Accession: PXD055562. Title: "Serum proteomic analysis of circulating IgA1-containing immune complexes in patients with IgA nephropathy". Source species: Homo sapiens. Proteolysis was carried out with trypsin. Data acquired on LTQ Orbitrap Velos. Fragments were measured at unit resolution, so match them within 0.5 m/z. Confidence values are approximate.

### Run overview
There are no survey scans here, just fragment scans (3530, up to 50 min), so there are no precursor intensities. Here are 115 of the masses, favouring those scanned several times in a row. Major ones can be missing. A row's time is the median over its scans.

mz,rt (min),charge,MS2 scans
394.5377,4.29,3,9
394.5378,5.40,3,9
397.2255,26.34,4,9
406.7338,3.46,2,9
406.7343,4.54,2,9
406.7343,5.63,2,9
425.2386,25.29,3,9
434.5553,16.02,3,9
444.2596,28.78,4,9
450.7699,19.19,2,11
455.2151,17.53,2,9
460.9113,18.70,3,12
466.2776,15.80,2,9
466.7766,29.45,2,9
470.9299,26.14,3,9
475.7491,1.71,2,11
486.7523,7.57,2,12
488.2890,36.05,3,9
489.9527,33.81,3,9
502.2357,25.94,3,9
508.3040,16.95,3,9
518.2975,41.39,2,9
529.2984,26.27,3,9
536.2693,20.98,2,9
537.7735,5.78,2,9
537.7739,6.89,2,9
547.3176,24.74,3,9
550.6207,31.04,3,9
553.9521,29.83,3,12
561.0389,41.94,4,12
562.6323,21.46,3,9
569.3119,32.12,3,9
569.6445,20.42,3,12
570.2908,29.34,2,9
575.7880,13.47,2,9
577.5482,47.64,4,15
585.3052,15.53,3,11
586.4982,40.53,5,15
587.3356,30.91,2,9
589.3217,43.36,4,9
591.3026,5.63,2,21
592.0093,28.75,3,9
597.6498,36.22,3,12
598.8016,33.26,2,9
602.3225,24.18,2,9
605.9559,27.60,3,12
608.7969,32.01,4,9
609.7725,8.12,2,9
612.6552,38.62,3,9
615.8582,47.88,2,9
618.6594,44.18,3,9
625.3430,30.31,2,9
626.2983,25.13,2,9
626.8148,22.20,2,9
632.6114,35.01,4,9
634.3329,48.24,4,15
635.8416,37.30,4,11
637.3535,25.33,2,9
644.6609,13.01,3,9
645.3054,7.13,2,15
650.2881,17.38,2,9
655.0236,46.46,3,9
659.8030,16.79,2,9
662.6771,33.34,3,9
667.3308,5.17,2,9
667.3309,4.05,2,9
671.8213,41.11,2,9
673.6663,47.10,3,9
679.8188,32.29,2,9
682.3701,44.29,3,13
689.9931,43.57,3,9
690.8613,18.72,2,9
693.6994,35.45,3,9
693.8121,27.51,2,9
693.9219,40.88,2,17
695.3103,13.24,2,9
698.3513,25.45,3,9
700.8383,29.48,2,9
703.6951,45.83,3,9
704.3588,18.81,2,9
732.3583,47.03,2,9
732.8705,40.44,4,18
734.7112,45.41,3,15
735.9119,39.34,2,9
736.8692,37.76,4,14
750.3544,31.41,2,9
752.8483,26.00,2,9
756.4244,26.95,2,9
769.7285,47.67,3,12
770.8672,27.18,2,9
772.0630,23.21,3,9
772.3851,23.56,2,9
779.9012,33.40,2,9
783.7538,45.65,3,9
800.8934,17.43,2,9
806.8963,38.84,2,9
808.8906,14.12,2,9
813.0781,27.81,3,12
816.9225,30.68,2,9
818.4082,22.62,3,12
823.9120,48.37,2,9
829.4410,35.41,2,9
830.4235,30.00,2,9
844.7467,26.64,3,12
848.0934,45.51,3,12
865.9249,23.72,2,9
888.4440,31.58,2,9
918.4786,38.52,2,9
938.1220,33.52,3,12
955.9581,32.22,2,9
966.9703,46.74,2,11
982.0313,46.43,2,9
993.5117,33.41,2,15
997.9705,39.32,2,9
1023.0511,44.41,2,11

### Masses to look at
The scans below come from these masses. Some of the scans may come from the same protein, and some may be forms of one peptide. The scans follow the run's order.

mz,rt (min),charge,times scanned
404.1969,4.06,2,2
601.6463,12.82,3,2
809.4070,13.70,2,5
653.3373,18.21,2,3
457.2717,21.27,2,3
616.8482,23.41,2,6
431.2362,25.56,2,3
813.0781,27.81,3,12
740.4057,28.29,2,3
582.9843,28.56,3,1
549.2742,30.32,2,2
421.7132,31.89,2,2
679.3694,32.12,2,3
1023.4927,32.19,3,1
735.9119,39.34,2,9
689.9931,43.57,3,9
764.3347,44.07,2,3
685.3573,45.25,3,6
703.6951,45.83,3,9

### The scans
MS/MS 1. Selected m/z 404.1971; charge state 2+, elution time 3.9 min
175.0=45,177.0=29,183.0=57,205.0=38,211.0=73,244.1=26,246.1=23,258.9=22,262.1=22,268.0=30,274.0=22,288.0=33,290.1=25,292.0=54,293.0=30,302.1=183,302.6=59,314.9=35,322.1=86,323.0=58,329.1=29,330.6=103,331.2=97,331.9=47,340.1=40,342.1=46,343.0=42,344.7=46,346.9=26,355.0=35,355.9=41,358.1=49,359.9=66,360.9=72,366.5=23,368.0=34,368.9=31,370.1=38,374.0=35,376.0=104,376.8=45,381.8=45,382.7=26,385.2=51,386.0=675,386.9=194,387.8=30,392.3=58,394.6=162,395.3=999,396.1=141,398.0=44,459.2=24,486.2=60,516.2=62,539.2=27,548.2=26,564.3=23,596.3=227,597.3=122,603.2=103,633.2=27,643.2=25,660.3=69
Interpretation: FGSGHFR
Estimated probability: 98%
Protein: Fibronectin (FN1, P02751)
Peaks accounted for: 175.0 y_1, 177.0 a_2, 205.0 b_2, 292.0 b_3, 302.1 y_5++, 322.1 y_2, 330.6 y_6++, 395.3 p-H2O++, 459.2 y_3, 486.2 b_5, 516.2 y_4, 603.2 y_5, 633.2 b_6, 643.2 y_6-NH3, 660.3 y_6

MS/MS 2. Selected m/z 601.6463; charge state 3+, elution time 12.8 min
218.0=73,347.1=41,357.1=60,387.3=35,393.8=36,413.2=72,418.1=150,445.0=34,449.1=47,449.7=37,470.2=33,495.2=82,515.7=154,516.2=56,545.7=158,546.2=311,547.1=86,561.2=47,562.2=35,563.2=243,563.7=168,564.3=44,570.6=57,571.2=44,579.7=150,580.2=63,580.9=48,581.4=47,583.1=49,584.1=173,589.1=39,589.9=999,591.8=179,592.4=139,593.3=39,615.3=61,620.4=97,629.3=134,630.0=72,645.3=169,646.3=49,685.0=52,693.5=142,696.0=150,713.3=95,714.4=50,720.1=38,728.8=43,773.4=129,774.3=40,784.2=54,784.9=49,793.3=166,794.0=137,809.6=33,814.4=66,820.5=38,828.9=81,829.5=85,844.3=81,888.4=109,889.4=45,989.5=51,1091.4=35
Interpretation: GKQVGSGVTTDQVQAEAK
Estimated probability: 99%
Protein: Immunoglobulin heavy constant mu (IGHM, P01871) (or a close relative)
Peaks accounted for: 347.1 y_3, 413.2 b_4, 418.1 y_4, 470.2 b_5, 495.2 y_9++, 515.7 b_11++, 545.7 y_10++, 546.2 y_5, 547.1 y_5 isotope, 579.7 b_12++, 620.4 b_13-H2O++, 629.3 b_13++, 645.3 y_6, 646.3 y_6 isotope, 693.5 b_14++, 696.0 y_14++, 713.3 b_8, 714.4 b_8 isotope, 728.8 b_15++, 773.4 y_7, 774.3 y_7 isotope, 793.3 b_16++, 809.6 y_16++, 814.4 b_9, 828.9 b_17++, 888.4 y_8, 889.4 y_8 isotope, 989.5 y_9

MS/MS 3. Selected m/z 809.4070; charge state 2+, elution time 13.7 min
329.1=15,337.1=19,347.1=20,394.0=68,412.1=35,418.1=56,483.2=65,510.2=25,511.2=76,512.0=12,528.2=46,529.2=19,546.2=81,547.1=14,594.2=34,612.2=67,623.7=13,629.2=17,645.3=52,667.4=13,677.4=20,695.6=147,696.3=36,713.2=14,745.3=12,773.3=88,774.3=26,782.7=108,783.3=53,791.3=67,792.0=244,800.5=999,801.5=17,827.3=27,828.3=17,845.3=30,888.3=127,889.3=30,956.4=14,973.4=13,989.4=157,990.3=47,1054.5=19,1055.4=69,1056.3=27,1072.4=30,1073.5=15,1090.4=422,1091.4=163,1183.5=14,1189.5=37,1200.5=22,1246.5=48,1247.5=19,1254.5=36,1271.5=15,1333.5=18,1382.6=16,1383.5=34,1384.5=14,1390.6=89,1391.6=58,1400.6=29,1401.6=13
Against scan 2, this peptide measures about 185.12 Da lighter. The peaks in common include that scan's y_3, y_4, y_5, y_6, y_7, y_8, y_9 and y_14++.
Interpretation: QVGSGVTTDQVQAEAK
Estimated probability: 99%
Protein: Immunoglobulin heavy constant mu (IGHM, P01871) (or a close relative)
Peaks accounted for: 347.1 y_3, 412.1 b_5-NH3, 418.1 y_4, 510.2 b_6-H2O, 511.2 b_6-NH3, 512.0 b_6-NH3 isotope, 546.2 y_5, 547.1 y_5 isotope, 612.2 b_7-NH3, 645.3 y_6, 695.6 y_14++, 773.3 y_7, 774.3 y_7 isotope, 800.5 p-H2O++, 827.3 b_9-H2O, 845.3 b_9, 888.3 y_8, 889.3 y_8 isotope, 973.4 b_10, 989.4 y_9, 990.3 y_9 isotope, 1054.5 b_11-H2O, 1055.4 b_11-NH3, 1056.3 b_11-NH3 isotope, 1090.4 y_10, 1091.4 y_10 isotope, 1189.5 y_11, 1200.5 b_12, 1246.5 y_12, 1247.5 y_12 isotope, 1254.5 b_13-NH3, 1271.5 b_13, 1383.5 b_14-NH3, 1384.5 b_14-NH3 isotope, 1390.6 y_14, 1391.6 y_14 isotope, 1400.6 b_14, 1401.6 b_14 isotope

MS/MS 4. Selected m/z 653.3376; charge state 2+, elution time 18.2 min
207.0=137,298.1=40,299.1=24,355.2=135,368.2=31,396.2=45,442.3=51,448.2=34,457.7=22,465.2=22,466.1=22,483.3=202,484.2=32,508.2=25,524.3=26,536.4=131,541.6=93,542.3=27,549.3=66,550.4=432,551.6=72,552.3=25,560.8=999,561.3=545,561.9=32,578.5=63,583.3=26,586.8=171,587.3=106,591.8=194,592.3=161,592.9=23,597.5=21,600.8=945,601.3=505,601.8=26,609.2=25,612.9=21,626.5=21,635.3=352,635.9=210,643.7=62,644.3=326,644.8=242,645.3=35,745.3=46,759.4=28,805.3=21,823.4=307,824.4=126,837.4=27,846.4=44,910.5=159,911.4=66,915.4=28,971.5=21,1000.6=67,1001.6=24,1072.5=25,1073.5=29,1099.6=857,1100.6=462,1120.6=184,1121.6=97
Interpretation: GQPLSPEKYVTS
Estimated probability: 99%
Protein: Immunoglobulin heavy constant mu (IGHM, P01871)
Peaks accounted for: 207.0 y_2, 368.2 a_4, 396.2 b_4, 465.2 b_5-H2O, 466.1 b_5-NH3, 483.3 b_5, 484.2 b_5 isotope, 550.4 b_10++, 560.8 y_10++, 591.8 b_11-H2O++, 600.8 b_11++, 644.3 p-H2O++, 805.3 y_7-H2O, 823.4 y_7, 824.4 y_7 isotope, 837.4 b_8, 910.5 y_8, 911.4 y_8 isotope, 1000.6 b_9, 1001.6 b_9 isotope, 1099.6 b_10, 1100.6 b_10 isotope, 1120.6 y_10, 1121.6 y_10 isotope

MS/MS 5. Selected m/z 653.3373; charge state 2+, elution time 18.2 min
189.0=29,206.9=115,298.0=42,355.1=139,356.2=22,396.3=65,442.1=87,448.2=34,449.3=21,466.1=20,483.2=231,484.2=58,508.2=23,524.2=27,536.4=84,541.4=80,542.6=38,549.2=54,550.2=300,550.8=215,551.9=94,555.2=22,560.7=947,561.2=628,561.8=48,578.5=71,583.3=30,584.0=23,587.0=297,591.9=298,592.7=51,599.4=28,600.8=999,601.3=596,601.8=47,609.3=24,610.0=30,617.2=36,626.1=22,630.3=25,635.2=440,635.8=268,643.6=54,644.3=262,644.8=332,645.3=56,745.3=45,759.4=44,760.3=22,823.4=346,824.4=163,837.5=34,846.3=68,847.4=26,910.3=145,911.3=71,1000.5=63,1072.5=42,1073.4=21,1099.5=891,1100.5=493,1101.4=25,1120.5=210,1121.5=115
The same precursor as scan 4 and at about the same time. The peaks in common include scan 4's b_10, b_10++, b_11++, y_2, y_7, y_8, y_10 and y_10++.
Interpretation: GQPLSPEKYVTS
Estimated probability: 99%
Protein: Immunoglobulin heavy constant mu (IGHM, P01871)
Peaks accounted for: 189.0 y_2-H2O, 206.9 y_2, 396.3 b_4, 466.1 b_5-NH3, 483.2 b_5, 484.2 b_5 isotope, 550.2 b_10++, 560.7 y_10++, 600.8 b_11++, 644.3 p-H2O++, 823.4 y_7, 824.4 y_7 isotope, 837.5 b_8, 910.3 y_8, 911.3 y_8 isotope, 1000.5 b_9, 1099.5 b_10, 1100.5 b_10 isotope, 1120.5 y_10, 1121.5 y_10 isotope

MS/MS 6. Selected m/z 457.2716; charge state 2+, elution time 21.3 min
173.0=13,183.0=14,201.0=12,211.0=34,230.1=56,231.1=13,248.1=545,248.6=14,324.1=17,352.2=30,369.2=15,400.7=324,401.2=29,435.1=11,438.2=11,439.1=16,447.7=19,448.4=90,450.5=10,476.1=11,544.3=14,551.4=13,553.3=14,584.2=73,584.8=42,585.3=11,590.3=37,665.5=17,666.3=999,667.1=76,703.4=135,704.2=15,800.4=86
Interpretation: LPLNLDTK
Estimated probability: 99%
Protein: Vitamin K-dependent protein S (PROS1, P07225)
Peaks accounted for: 211.0 b_2, 230.1 y_2-H2O, 248.1 y_2, 352.2 y_6++, 400.7 y_7++, 448.4 p-H2O++, 590.3 y_5, 666.3 b_6, 667.1 b_6 isotope, 703.4 y_6, 704.2 y_6 isotope, 800.4 y_7

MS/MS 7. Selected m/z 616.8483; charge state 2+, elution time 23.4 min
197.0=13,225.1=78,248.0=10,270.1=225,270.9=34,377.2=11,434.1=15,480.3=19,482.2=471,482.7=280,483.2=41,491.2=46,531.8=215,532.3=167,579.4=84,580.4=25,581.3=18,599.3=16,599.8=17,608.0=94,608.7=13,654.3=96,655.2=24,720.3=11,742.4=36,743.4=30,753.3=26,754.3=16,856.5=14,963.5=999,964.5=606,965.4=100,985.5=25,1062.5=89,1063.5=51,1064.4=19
Interpretation: AVVPLVYGGETK
Estimated probability: 99%
Protein: Immunoglobulin J chain (JCHAIN, P01591)
Peaks accounted for: 270.1 b_3, 434.1 y_4, 480.3 b_5, 482.2 y_9++, 491.2 y_5, 531.8 y_10++, 579.4 b_6, 580.4 b_6 isotope, 608.0 p-H2O++, 654.3 y_6, 655.2 y_6 isotope, 742.4 b_7, 753.3 y_7, 754.3 y_7 isotope, 856.5 b_9, 963.5 y_9, 964.5 y_9 isotope, 985.5 b_10, 1062.5 y_10, 1063.5 y_10 isotope

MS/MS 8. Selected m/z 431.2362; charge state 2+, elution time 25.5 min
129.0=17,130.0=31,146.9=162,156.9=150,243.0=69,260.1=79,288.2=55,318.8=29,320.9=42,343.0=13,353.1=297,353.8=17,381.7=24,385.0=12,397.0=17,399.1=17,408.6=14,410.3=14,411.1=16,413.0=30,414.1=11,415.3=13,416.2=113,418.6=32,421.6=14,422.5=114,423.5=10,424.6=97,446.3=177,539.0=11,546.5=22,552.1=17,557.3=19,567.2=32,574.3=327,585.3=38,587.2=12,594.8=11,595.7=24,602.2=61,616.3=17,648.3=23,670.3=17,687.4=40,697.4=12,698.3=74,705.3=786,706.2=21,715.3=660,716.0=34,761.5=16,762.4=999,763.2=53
Interpretation: VGMQWLK
Estimated probability: 99%
Protein: Fibronectin (FN1, P02751)
Peaks accounted for: 130.0 y_1-NH3, 146.9 y_1, 156.9 b_2, 243.0 y_2-NH3, 288.2 b_3, 353.1 y_5++, 381.7 y_6++, 416.2 b_4, 422.5 p-H2O++, 446.3 y_3, 574.3 y_4, 585.3 b_5-NH3, 602.2 b_5, 698.3 b_6-NH3, 705.3 y_5, 706.2 y_5 isotope, 715.3 b_6, 762.4 y_6, 763.2 y_6 isotope

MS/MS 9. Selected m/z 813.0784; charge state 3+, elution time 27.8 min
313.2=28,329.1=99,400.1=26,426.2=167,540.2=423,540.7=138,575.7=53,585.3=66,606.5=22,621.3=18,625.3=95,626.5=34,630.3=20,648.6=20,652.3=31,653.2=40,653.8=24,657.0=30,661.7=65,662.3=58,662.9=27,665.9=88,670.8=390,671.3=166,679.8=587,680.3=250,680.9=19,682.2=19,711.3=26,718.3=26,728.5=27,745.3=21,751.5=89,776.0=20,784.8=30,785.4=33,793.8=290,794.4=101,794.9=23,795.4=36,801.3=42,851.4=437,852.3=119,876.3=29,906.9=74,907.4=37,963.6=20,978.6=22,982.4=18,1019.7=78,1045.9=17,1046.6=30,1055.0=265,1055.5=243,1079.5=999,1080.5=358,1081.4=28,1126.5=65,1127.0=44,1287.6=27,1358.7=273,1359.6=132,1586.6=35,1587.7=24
Interpretation: GQPLSPEKYVTSAPMPEPQAPGR
Estimated probability: 90%
Protein: Immunoglobulin heavy constant mu (IGHM, P01871)
Peaks accounted for: 313.2 y_6++, 329.1 y_3, 400.1 y_4, 426.2 y_8++, 540.2 y_10++, 575.7 y_11++, 625.3 y_6, 626.5 y_6 isotope, 670.8 b_13-H2O++, 679.8 b_13++, 728.5 b_14++, 751.5 y_21+++, 793.8 b_15++, 851.4 y_8, 852.3 y_8 isotope, 906.9 b_17++, 982.4 y_9, 1019.7 b_19++, 1055.0 b_20++, 1079.5 y_10, 1080.5 y_10 isotope, 1126.5 y_21++, 1287.6 b_12, 1358.7 b_13, 1359.6 b_13 isotope, 1586.6 b_15, 1587.7 b_15 isotope

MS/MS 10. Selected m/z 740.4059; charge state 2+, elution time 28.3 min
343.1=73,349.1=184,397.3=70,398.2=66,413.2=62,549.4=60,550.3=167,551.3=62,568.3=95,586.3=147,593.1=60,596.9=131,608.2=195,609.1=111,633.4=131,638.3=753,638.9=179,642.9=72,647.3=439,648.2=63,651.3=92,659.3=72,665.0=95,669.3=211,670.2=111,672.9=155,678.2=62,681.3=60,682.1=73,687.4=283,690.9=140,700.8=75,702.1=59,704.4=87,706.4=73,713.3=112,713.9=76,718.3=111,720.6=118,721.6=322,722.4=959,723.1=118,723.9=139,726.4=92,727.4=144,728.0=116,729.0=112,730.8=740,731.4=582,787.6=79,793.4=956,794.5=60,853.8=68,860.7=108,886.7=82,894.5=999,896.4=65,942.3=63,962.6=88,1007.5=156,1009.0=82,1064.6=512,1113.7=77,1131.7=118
Interpretation: VSTQGLTPFTVTTK
Estimated probability: 99%
Protein: IgGFc-binding protein (FCGBP, Q9Y6R7)
Peaks accounted for: 349.1 y_3, 397.3 y_7++, 549.4 y_5, 568.3 b_6-H2O, 586.3 b_6, 596.9 y_11++, 638.3 y_12-H2O++, 647.3 y_12++, 659.3 a_7, 669.3 b_7-H2O, 670.2 b_7-H2O isotope, 687.4 b_7, 690.9 y_13++, 731.4 p-H2O++, 793.4 y_7, 794.5 y_7 isotope, 894.5 y_8, 1007.5 y_9, 1064.6 y_10, 1131.7 b_11

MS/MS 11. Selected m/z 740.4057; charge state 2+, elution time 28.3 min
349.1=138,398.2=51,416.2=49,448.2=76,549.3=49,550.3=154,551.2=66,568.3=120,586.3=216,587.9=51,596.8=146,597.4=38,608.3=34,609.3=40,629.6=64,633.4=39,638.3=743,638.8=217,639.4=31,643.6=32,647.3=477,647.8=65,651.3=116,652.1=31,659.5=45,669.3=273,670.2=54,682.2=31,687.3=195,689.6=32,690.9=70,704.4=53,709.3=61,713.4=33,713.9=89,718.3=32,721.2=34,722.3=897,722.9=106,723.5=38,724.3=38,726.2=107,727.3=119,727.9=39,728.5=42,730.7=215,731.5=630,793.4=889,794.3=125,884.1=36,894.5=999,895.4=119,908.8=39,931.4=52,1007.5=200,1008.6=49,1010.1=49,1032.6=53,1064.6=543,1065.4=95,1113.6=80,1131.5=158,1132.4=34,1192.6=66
The same precursor as scan 10 and at about the same time. Shared peaks include scan 10's y_5, y_7, y_8, y_9, y_10, y_11++, y_12++ and y_13++.
Interpretation: VSTQGLTPFTVTTK
Estimated probability: 99%
Protein: IgGFc-binding protein (FCGBP, Q9Y6R7)
Peaks accounted for: 349.1 y_3, 398.2 b_4-H2O, 416.2 b_4, 448.2 y_4, 549.3 y_5, 568.3 b_6-H2O, 586.3 b_6, 596.8 y_11++, 638.3 y_12-H2O++, 647.3 y_12++, 669.3 b_7-H2O, 687.3 b_7, 690.9 y_13++, 731.5 p-H2O++, 793.4 y_7, 794.3 y_7 isotope, 894.5 y_8, 895.4 y_8 isotope, 931.4 b_9, 1007.5 y_9, 1008.6 y_9 isotope, 1032.6 b_10, 1064.6 y_10, 1065.4 y_10 isotope, 1113.6 b_11-H2O, 1131.5 b_11, 1132.4 b_11 isotope, 1192.6 y_11

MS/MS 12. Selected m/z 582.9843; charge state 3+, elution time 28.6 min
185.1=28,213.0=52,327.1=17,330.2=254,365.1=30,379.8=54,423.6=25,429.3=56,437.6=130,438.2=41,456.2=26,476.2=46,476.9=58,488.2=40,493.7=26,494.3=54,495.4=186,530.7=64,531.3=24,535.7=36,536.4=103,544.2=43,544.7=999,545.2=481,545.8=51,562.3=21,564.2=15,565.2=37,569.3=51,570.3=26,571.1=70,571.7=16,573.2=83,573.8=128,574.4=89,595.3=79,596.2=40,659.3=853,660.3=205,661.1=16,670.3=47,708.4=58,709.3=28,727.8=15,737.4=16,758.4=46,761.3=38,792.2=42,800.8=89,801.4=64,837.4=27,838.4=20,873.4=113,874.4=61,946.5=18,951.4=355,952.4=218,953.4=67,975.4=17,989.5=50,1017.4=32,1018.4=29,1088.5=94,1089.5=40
Interpretation: NLHGPEILDVPSTVQK
Estimated probability: 90%
Protein: Fibronectin (FN1, P02751)
Peaks accounted for: 330.2 y_6++, 365.1 b_3, 379.8 y_7++, 437.6 b_8++ or y_8++, 493.7 y_9++, 495.4 b_9++, 544.7 b_10++, 562.3 y_5, 659.3 y_6, 660.3 y_6 isotope, 758.4 y_7, 761.3 b_7, 800.8 b_15++, 873.4 y_8, 989.5 b_9, 1088.5 b_10, 1089.5 b_10 isotope

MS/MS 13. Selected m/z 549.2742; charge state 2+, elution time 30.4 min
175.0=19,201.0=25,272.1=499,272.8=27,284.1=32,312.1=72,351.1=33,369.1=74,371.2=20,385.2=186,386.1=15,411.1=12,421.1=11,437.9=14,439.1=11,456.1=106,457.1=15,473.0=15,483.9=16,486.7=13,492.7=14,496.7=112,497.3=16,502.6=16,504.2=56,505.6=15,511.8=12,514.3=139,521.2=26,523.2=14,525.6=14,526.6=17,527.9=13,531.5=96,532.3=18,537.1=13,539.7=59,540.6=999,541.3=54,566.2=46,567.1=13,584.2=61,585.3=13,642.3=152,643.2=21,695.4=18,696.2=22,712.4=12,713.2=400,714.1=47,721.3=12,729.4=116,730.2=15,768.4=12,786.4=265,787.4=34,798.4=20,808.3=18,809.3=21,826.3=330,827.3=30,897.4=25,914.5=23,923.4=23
Interpretation: ELQPM[+15.9949]NPPR
Estimated probability: 40%
Protein: Myosin-7B (MYH7B, A7E2Y1), if the peptide is right
Peaks accounted for: 272.1 y_2, 351.1 y_3-H2O, 369.1 y_3, 540.6 p-H2O++, 729.4 b_6, 730.2 b_6 isotope, 798.4 a_7, 809.3 b_7-NH3, 826.3 b_7, 827.3 b_7 isotope, 923.4 b_8

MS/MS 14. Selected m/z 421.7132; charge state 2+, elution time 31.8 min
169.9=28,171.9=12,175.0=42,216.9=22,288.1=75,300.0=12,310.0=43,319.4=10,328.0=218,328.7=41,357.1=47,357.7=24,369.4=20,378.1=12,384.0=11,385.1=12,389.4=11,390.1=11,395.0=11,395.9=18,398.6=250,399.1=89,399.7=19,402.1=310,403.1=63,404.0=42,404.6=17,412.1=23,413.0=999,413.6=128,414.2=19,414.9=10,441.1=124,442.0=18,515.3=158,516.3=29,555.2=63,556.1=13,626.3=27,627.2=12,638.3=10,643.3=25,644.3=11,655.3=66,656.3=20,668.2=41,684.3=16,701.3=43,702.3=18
Interpretation: NDGPGNIR
Estimated probability: 40%
Protein: Zinc finger CCHC domain-containing protein 18 (ZCCHC18, P0CG32), if the peptide is right
Peaks accounted for: 175.0 y_1, 288.1 y_2, 402.1 y_3, 403.1 y_3 isotope, 413.0 p-H2O++, 413.6 p-NH3++, 441.1 b_5, 442.0 b_5 isotope, 555.2 b_6, 556.1 b_6 isotope, 668.2 b_7

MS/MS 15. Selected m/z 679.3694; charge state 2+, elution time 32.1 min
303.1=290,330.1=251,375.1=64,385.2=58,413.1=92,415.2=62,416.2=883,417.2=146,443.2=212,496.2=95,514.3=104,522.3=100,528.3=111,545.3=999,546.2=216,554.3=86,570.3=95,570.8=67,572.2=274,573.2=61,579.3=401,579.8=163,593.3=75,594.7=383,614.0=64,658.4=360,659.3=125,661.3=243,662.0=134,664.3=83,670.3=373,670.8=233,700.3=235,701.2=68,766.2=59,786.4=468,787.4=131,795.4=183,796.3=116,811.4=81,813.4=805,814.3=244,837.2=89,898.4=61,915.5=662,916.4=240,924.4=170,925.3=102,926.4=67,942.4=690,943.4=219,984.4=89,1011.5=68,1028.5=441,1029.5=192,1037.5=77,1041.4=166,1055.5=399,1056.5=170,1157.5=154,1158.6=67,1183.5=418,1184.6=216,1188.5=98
Interpretation: SLEIEQLELQR
Estimated probability: 99%
Protein: C4b-binding protein alpha chain (C4BPA, P04003)
Peaks accounted for: 303.1 y_2, 330.1 b_3, 415.2 a_4, 416.2 y_3, 417.2 y_3 isotope, 443.2 b_4, 528.3 y_4-NH3, 545.3 y_4, 546.2 y_4 isotope, 554.3 b_5-H2O, 572.2 b_5, 573.2 b_5 isotope, 579.3 y_9++, 658.4 y_5, 659.3 y_5 isotope, 670.3 p-H2O++, 700.3 b_6, 701.2 b_6 isotope, 786.4 y_6, 787.4 y_6 isotope, 795.4 b_7-H2O, 796.3 b_7-H2O isotope, 813.4 b_7, 814.3 b_7 isotope, 898.4 y_7-NH3, 915.5 y_7, 916.4 y_7 isotope, 924.4 b_8-H2O, 925.3 b_8-H2O isotope, 942.4 b_8, 943.4 b_8 isotope, 1011.5 y_8-NH3, 1028.5 y_8, 1029.5 y_8 isotope, 1037.5 b_9-H2O, 1055.5 b_9, 1056.5 b_9 isotope, 1157.5 y_9, 1158.6 y_9 isotope, 1183.5 b_10, 1184.6 b_10 isotope

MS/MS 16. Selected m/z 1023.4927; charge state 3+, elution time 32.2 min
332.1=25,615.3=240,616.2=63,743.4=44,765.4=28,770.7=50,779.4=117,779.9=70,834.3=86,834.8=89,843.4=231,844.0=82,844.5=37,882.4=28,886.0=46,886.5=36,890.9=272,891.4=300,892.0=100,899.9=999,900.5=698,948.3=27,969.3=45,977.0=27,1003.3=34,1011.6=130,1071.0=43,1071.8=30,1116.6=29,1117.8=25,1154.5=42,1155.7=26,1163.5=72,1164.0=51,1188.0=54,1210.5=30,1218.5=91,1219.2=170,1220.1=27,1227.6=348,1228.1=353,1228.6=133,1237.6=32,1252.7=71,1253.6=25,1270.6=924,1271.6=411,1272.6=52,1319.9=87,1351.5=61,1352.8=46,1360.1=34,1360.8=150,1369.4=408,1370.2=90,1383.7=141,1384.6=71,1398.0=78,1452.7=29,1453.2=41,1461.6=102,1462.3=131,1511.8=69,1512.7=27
Interpretation: TPFVTHPGYDTGNGIQLPGTSGQQPSVGQQ
Estimated probability: 90%
Protein: Fibronectin (FN1, P02751)
Peaks accounted for: 332.1 y_3, 615.3 y_6, 616.2 y_6 isotope, 743.4 y_7, 779.4 b_15++, 834.3 b_16-H2O++, 843.4 b_16++, 890.9 b_17-H2O++, 899.9 b_17++, 977.0 b_19++, 1071.0 b_21++, 1116.6 y_11, 1163.5 b_23++, 1218.5 b_24-H2O++, 1227.6 b_24++, 1252.7 y_13-H2O, 1270.6 y_13, 1271.6 y_13 isotope, 1319.9 b_26++, 1369.4 b_27++, 1383.7 y_14, 1384.6 y_14 isotope, 1398.0 b_28++, 1461.6 b_29++, 1511.8 y_15, 1512.7 y_15 isotope

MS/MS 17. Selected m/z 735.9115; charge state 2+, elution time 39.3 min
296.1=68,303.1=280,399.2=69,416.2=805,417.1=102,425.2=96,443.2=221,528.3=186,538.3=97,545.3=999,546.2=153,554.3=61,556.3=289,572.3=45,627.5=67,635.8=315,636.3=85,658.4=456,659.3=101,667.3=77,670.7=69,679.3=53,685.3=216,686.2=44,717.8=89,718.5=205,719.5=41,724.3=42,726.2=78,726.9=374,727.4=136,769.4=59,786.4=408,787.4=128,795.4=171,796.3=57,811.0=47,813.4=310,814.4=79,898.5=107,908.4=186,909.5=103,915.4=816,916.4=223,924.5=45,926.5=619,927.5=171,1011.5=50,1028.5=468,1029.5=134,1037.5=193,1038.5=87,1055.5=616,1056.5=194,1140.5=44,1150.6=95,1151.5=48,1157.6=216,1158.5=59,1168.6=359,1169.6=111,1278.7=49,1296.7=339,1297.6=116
Compared with scan 15, the neutral mass is about 113.08 Da heavier. The peaks in common include that scan's y_2, y_3, y_4, y_5, y_6, y_7, y_8 and y_9. Moved by the same mass: scan 15's b_3 to 443.2 (b_4 here), b_4 to 556.3 (b_5 here), b_5 to 685.3 (b_6 here), b_6 to 813.4 (b_7 here), b_7 to 926.5 (b_8 here).
Interpretation: LSLEIEQLELQR
Estimated probability: 99%
Protein: C4b-binding protein alpha chain (C4BPA, P04003)
Peaks accounted for: 296.1 b_3-H2O, 303.1 y_2, 399.2 y_3-NH3, 416.2 y_3, 417.1 y_3 isotope, 425.2 b_4-H2O, 443.2 b_4, 528.3 a_5 or y_4-NH3, 538.3 b_5-H2O, 545.3 y_4, 546.2 y_4 isotope, 556.3 b_5, 635.8 y_10++, 658.4 y_5, 659.3 y_5 isotope, 667.3 b_6-H2O, 679.3 y_11++, 685.3 b_6, 686.2 b_6 isotope, 726.9 p-H2O++, 769.4 y_6-NH3, 786.4 y_6, 787.4 y_6 isotope, 795.4 b_7-H2O, 813.4 b_7, 814.4 b_7 isotope, 898.5 a_8 or y_7-NH3, 908.4 b_8-H2O, 915.4 y_7, 916.4 y_7 isotope, 926.5 b_8, 927.5 b_8 isotope, 1011.5 y_8-NH3, 1028.5 y_8, 1029.5 y_8 isotope, 1037.5 b_9-H2O, 1055.5 b_9, 1056.5 b_9 isotope, 1150.6 b_10-H2O, 1157.6 y_9, 1158.5 y_9 isotope, 1168.6 b_10, 1169.6 b_10 isotope, 1278.7 b_11-H2O, 1296.7 b_11, 1297.6 b_11 isotope

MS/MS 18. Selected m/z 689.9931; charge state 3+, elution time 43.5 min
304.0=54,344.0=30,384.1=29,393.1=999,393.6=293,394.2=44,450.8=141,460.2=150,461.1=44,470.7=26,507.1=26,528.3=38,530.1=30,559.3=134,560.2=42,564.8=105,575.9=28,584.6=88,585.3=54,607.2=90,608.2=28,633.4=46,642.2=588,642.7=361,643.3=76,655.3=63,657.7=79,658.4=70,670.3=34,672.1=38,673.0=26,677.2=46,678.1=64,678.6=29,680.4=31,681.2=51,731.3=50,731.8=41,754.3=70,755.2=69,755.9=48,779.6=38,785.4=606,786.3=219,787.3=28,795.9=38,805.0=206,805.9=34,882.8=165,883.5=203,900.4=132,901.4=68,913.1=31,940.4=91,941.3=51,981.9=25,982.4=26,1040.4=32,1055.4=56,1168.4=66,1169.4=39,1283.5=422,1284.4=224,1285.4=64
Interpretation: DKFSEFWDLDPEVRPTS
Estimated probability: 99%
Protein: Apolipoprotein C-III (APOC3, P02656)
Peaks accounted for: 393.1 y_7++, 450.8 y_8++, 460.2 y_4, 461.1 y_4 isotope, 470.7 b_7++, 507.1 y_9++, 528.3 b_8++, 559.3 y_5, 560.2 y_5 isotope, 564.8 y_10++, 584.6 b_9++, 607.2 b_5, 608.2 b_5 isotope, 642.2 b_10++, 657.7 y_11++, 670.3 y_6-H2O, 731.3 y_12++, 754.3 b_6, 785.4 y_7, 786.3 y_7 isotope, 805.0 b_13++, 882.8 b_14++, 900.4 y_8, 901.4 y_8 isotope, 913.1 y_15++, 940.4 b_7, 941.3 b_7 isotope, 981.9 b_16++, 1055.4 b_8, 1168.4 b_9, 1169.4 b_9 isotope, 1283.5 b_10, 1284.4 b_10 isotope

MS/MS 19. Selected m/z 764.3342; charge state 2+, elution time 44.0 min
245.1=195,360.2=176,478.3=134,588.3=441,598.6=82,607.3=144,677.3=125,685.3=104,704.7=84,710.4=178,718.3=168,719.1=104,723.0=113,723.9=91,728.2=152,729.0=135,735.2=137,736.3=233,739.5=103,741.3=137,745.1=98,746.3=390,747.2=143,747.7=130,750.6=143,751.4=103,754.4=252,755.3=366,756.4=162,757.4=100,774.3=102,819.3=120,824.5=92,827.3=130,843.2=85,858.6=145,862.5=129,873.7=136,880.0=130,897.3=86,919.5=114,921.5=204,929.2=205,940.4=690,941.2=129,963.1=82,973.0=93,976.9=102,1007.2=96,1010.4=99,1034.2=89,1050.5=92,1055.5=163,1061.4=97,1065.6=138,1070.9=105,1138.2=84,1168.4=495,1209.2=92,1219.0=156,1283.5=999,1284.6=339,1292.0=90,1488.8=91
Compared with scan 18, this peptide measures about 540.30 Da lighter. Shared peaks include scan 18's b_5, b_6, b_7, b_8, b_9 and b_10. Shifted by that mass: that scan's y_7 to 245.1 (y_2 here), y_8 to 360.2 (y_3 here).
Interpretation: DKFSEFWDLDPE
Estimated probability: 99%
Protein: Apolipoprotein C-III (APOC3, P02656)
Peaks accounted for: 245.1 y_2, 360.2 y_3, 478.3 b_4, 588.3 y_5, 607.3 b_5, 736.3 b_6-H2O, 754.4 b_6, 755.3 p-H2O++, 774.3 y_6, 921.5 y_7, 940.4 b_7, 1050.5 y_8, 1055.5 b_8, 1168.4 b_9, 1283.5 b_10

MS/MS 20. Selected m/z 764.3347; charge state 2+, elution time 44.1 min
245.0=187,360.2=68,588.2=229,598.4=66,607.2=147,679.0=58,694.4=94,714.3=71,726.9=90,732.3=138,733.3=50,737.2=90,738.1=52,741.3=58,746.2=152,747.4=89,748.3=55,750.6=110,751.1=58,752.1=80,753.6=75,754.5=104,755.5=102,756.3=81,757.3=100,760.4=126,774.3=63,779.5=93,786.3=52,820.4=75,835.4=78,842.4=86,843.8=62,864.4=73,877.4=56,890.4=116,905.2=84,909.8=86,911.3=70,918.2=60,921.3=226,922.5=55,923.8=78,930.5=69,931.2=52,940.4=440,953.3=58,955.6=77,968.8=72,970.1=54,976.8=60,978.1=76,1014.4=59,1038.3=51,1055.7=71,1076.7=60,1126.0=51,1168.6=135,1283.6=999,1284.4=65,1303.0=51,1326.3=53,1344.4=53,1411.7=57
Same precursor as scan 19 and at about the same time. Shared peaks include that scan's b_7, b_9, b_10, y_2, y_3, y_5, y_6 and y_7.
Interpretation: DKFSEFWDLDPE
Estimated probability: 99%
Protein: Apolipoprotein C-III (APOC3, P02656)
Peaks accounted for: 245.0 y_2, 360.2 y_3, 588.2 y_5, 607.2 b_5, 737.2 b_6-NH3, 738.1 b_6-NH3 isotope, 774.3 y_6, 921.3 y_7, 940.4 b_7, 1168.6 b_9, 1283.6 b_10, 1284.4 b_10 isotope

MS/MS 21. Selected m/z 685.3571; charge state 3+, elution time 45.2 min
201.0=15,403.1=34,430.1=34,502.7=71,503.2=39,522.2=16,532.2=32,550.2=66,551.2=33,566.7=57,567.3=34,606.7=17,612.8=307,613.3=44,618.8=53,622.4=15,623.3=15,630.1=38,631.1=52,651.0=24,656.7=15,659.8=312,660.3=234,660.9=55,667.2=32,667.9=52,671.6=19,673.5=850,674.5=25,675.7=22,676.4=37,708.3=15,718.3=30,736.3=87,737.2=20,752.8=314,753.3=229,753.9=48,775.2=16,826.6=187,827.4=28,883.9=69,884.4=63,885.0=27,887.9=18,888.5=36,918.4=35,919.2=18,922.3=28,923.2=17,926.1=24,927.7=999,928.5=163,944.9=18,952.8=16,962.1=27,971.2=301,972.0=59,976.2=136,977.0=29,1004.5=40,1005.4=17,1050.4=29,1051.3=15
Interpretation: LSSDFWGEKPNLSYIIGK
Estimated probability: 99%
Protein: Complement C3 (C3, P01024)
Peaks accounted for: 403.1 b_4, 532.2 b_5-H2O, 550.2 b_5, 566.7 y_10++, 612.8 y_16-H2O+++, 659.8 y_12++, 718.3 b_6-H2O, 736.3 b_6, 737.2 b_6 isotope, 752.8 y_13++, 826.6 y_14++, 883.9 y_15++, 922.3 b_8, 923.2 b_8 isotope, 926.1 b_16++, 927.7 y_16++, 971.2 y_17++, 1004.5 y_9, 1005.4 y_9 isotope, 1050.4 b_9, 1051.3 b_9 isotope

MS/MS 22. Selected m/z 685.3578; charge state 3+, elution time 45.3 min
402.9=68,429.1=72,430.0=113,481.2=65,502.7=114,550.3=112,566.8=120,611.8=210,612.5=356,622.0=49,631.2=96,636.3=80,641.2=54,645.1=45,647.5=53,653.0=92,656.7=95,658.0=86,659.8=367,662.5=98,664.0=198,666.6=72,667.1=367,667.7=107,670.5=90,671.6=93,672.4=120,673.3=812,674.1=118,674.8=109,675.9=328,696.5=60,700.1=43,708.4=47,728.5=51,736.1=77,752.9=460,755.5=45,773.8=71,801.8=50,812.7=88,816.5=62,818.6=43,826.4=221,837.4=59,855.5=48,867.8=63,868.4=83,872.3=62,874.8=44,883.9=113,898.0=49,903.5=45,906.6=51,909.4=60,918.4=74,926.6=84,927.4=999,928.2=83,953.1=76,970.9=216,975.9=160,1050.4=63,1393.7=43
Same precursor as scan 21 and at about the same time. The peaks in common include that scan's b_9, y_10++, y_12++, y_13++, y_14++, y_15++, y_16++ and y_17++.
Interpretation: LSSDFWGEKPNLSYIIGK
Estimated probability: 99%
Protein: Complement C3 (C3, P01024)
Peaks accounted for: 502.7 y_9++, 550.3 b_5, 566.8 y_10++, 631.2 b_11++ or y_11++, 659.8 y_12++, 662.5 y_6-H2O, 708.4 a_6, 736.1 b_6, 752.9 y_13++, 812.7 b_14++, 826.4 y_14++, 883.9 y_15++, 927.4 y_16++, 970.9 y_17++, 1050.4 b_9

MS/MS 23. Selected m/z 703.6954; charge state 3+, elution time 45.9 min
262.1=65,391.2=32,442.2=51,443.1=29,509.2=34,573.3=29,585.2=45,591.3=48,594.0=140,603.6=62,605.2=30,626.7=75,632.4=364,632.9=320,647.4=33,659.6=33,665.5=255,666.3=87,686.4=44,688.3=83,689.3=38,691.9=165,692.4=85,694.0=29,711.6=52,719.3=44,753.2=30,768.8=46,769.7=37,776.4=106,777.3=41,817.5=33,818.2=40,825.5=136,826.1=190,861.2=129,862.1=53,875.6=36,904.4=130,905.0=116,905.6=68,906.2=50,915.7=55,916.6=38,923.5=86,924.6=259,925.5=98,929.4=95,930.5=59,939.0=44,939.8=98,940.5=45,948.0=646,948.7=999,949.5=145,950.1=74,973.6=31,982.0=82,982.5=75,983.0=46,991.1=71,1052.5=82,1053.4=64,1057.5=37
Interpretation: no confident match

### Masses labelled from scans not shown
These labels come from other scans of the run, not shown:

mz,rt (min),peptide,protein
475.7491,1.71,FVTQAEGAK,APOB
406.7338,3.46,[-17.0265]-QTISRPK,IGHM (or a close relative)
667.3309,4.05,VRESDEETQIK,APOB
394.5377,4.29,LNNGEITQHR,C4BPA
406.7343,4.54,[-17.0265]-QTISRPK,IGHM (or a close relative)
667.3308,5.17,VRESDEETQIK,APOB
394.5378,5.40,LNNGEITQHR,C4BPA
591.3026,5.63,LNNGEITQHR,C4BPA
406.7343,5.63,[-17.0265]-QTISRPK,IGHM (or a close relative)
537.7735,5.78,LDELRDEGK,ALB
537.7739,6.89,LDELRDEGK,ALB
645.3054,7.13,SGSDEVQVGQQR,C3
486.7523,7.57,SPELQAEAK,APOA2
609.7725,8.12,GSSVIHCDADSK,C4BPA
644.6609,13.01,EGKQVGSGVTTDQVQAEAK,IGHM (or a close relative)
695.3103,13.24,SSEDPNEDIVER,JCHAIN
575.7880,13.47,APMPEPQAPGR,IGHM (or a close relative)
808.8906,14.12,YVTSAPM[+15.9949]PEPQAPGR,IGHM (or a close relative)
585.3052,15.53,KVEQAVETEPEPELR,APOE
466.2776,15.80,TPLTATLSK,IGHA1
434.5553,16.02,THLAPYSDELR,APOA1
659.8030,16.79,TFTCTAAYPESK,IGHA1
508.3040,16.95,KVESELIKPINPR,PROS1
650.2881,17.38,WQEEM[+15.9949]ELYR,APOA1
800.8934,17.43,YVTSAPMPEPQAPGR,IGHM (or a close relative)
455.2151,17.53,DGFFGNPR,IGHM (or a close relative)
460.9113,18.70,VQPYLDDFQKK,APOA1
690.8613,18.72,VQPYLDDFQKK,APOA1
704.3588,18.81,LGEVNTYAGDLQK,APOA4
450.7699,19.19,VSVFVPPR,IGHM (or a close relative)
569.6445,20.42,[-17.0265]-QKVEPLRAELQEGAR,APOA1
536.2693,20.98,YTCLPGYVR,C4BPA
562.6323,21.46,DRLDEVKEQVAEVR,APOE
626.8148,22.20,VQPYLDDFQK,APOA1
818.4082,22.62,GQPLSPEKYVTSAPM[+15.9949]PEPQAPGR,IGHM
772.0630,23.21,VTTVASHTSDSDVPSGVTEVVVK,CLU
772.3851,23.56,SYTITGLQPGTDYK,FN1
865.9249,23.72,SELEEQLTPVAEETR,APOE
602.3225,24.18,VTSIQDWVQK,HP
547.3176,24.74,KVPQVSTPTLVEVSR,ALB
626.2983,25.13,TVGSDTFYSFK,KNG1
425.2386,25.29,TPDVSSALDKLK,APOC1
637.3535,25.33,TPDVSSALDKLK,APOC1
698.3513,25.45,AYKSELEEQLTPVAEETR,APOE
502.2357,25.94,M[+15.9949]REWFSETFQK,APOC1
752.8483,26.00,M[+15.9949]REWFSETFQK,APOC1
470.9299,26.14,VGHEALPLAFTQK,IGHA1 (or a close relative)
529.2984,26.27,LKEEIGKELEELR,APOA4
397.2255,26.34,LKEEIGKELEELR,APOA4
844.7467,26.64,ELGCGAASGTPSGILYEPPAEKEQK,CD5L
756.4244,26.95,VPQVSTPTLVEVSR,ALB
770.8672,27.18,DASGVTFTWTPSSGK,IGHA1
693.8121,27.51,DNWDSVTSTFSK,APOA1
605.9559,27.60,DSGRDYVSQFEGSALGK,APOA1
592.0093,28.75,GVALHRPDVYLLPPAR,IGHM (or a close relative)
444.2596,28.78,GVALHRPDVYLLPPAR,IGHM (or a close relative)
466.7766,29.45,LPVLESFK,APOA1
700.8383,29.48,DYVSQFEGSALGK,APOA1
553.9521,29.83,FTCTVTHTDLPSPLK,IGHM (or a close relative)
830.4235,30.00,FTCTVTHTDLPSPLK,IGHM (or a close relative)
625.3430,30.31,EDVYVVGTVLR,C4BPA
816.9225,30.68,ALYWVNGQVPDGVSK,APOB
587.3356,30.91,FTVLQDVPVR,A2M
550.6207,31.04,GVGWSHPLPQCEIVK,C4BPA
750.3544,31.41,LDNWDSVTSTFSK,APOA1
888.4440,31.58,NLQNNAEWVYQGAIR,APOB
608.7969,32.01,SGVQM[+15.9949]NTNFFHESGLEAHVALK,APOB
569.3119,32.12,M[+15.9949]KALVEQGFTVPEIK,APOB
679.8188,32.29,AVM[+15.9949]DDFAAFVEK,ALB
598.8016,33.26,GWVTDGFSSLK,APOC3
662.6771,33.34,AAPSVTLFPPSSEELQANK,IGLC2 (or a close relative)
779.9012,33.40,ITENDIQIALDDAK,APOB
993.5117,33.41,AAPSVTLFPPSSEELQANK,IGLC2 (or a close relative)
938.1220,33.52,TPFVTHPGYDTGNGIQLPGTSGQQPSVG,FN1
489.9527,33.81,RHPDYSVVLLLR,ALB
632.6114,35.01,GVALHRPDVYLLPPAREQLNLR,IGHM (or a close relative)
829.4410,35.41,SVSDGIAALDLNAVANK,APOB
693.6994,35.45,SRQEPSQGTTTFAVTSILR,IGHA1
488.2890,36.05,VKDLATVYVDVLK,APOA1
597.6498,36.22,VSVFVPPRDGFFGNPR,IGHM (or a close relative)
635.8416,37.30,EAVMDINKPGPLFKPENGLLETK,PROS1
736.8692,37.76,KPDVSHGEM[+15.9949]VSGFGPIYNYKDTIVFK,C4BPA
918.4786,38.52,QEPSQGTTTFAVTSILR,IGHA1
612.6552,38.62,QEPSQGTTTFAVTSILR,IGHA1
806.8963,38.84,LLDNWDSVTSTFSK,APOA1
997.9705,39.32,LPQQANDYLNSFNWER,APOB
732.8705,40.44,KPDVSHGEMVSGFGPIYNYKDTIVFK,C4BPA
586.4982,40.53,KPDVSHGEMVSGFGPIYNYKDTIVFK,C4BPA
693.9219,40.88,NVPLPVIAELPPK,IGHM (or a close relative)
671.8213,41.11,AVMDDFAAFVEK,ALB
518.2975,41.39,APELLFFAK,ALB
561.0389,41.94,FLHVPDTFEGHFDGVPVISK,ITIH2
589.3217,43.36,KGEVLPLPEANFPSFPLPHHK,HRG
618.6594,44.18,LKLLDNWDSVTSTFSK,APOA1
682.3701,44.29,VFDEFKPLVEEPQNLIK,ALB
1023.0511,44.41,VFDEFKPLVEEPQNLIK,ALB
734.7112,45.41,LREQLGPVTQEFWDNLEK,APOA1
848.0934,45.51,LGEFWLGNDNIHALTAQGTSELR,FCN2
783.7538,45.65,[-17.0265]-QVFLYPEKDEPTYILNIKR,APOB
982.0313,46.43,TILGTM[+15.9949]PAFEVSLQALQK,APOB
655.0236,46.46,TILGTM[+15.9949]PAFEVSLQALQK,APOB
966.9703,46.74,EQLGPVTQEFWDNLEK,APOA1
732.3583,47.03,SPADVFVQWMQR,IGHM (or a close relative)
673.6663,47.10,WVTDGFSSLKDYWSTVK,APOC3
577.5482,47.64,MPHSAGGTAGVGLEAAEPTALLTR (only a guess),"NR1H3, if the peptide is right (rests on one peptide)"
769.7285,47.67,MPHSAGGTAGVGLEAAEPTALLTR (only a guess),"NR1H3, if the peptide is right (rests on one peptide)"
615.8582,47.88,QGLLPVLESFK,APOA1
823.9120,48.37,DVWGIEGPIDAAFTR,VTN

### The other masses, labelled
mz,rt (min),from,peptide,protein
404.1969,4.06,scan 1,FGSGHFR,FN1
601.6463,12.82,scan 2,GKQVGSGVTTDQVQAEAK,IGHM (or a close relative)
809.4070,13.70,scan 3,QVGSGVTTDQVQAEAK,IGHM (or a close relative)
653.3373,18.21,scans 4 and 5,GQPLSPEKYVTS,IGHM
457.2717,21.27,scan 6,LPLNLDTK,PROS1
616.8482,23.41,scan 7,AVVPLVYGGETK,JCHAIN
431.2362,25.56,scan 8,VGMQWLK,FN1
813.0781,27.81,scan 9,GQPLSPEKYVTSAPMPEPQAPGR,IGHM
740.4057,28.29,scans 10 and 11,VSTQGLTPFTVTTK,FCGBP
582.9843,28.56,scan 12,NLHGPEILDVPSTVQK,FN1
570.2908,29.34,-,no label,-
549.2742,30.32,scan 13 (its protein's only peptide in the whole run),ELQPM[+15.9949]NPPR (only a guess),"MYH7B, if the peptide is right (rests on one peptide)"
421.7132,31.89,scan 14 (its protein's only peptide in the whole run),NDGPGNIR (only a guess),"ZCCHC18, if the peptide is right (rests on one peptide)"
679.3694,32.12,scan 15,SLEIEQLELQR,C4BPA
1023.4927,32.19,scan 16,TPFVTHPGYDTGNGIQLPGTSGQQPSVGQQ,FN1
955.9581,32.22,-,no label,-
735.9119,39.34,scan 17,LSLEIEQLELQR,C4BPA
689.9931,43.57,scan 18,DKFSEFWDLDPEVRPTS,APOC3
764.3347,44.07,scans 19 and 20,DKFSEFWDLDPE,APOC3
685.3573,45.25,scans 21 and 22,LSSDFWGEKPNLSYIIGK,C3
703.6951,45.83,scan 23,no label,-
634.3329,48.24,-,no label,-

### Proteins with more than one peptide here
- Scans 1, 8, 12 and 16: 4 peptides of Fibronectin (FN1, P02751). These scans cover residues 318-324, 2095-2140 and 2329-2335 of its 2477 residues.
- Scans 2, 3, 4, 5 and 9: 4 peptides of Immunoglobulin heavy constant mu (IGHM, P01871). These scans cover residues 152-169 and 369-391 of its 474 residues. 2 of the peptides could also come from a close relative.
- Scans 15 and 17: 2 peptides of C4b-binding protein alpha chain (C4BPA, P04003). These scans cover residues 574-585 of its 597 residues.
- Scans 18, 19 and 20: 2 peptides of Apolipoprotein C-III (APOC3, P02656). These scans cover residues 79-95 of its 99 residues.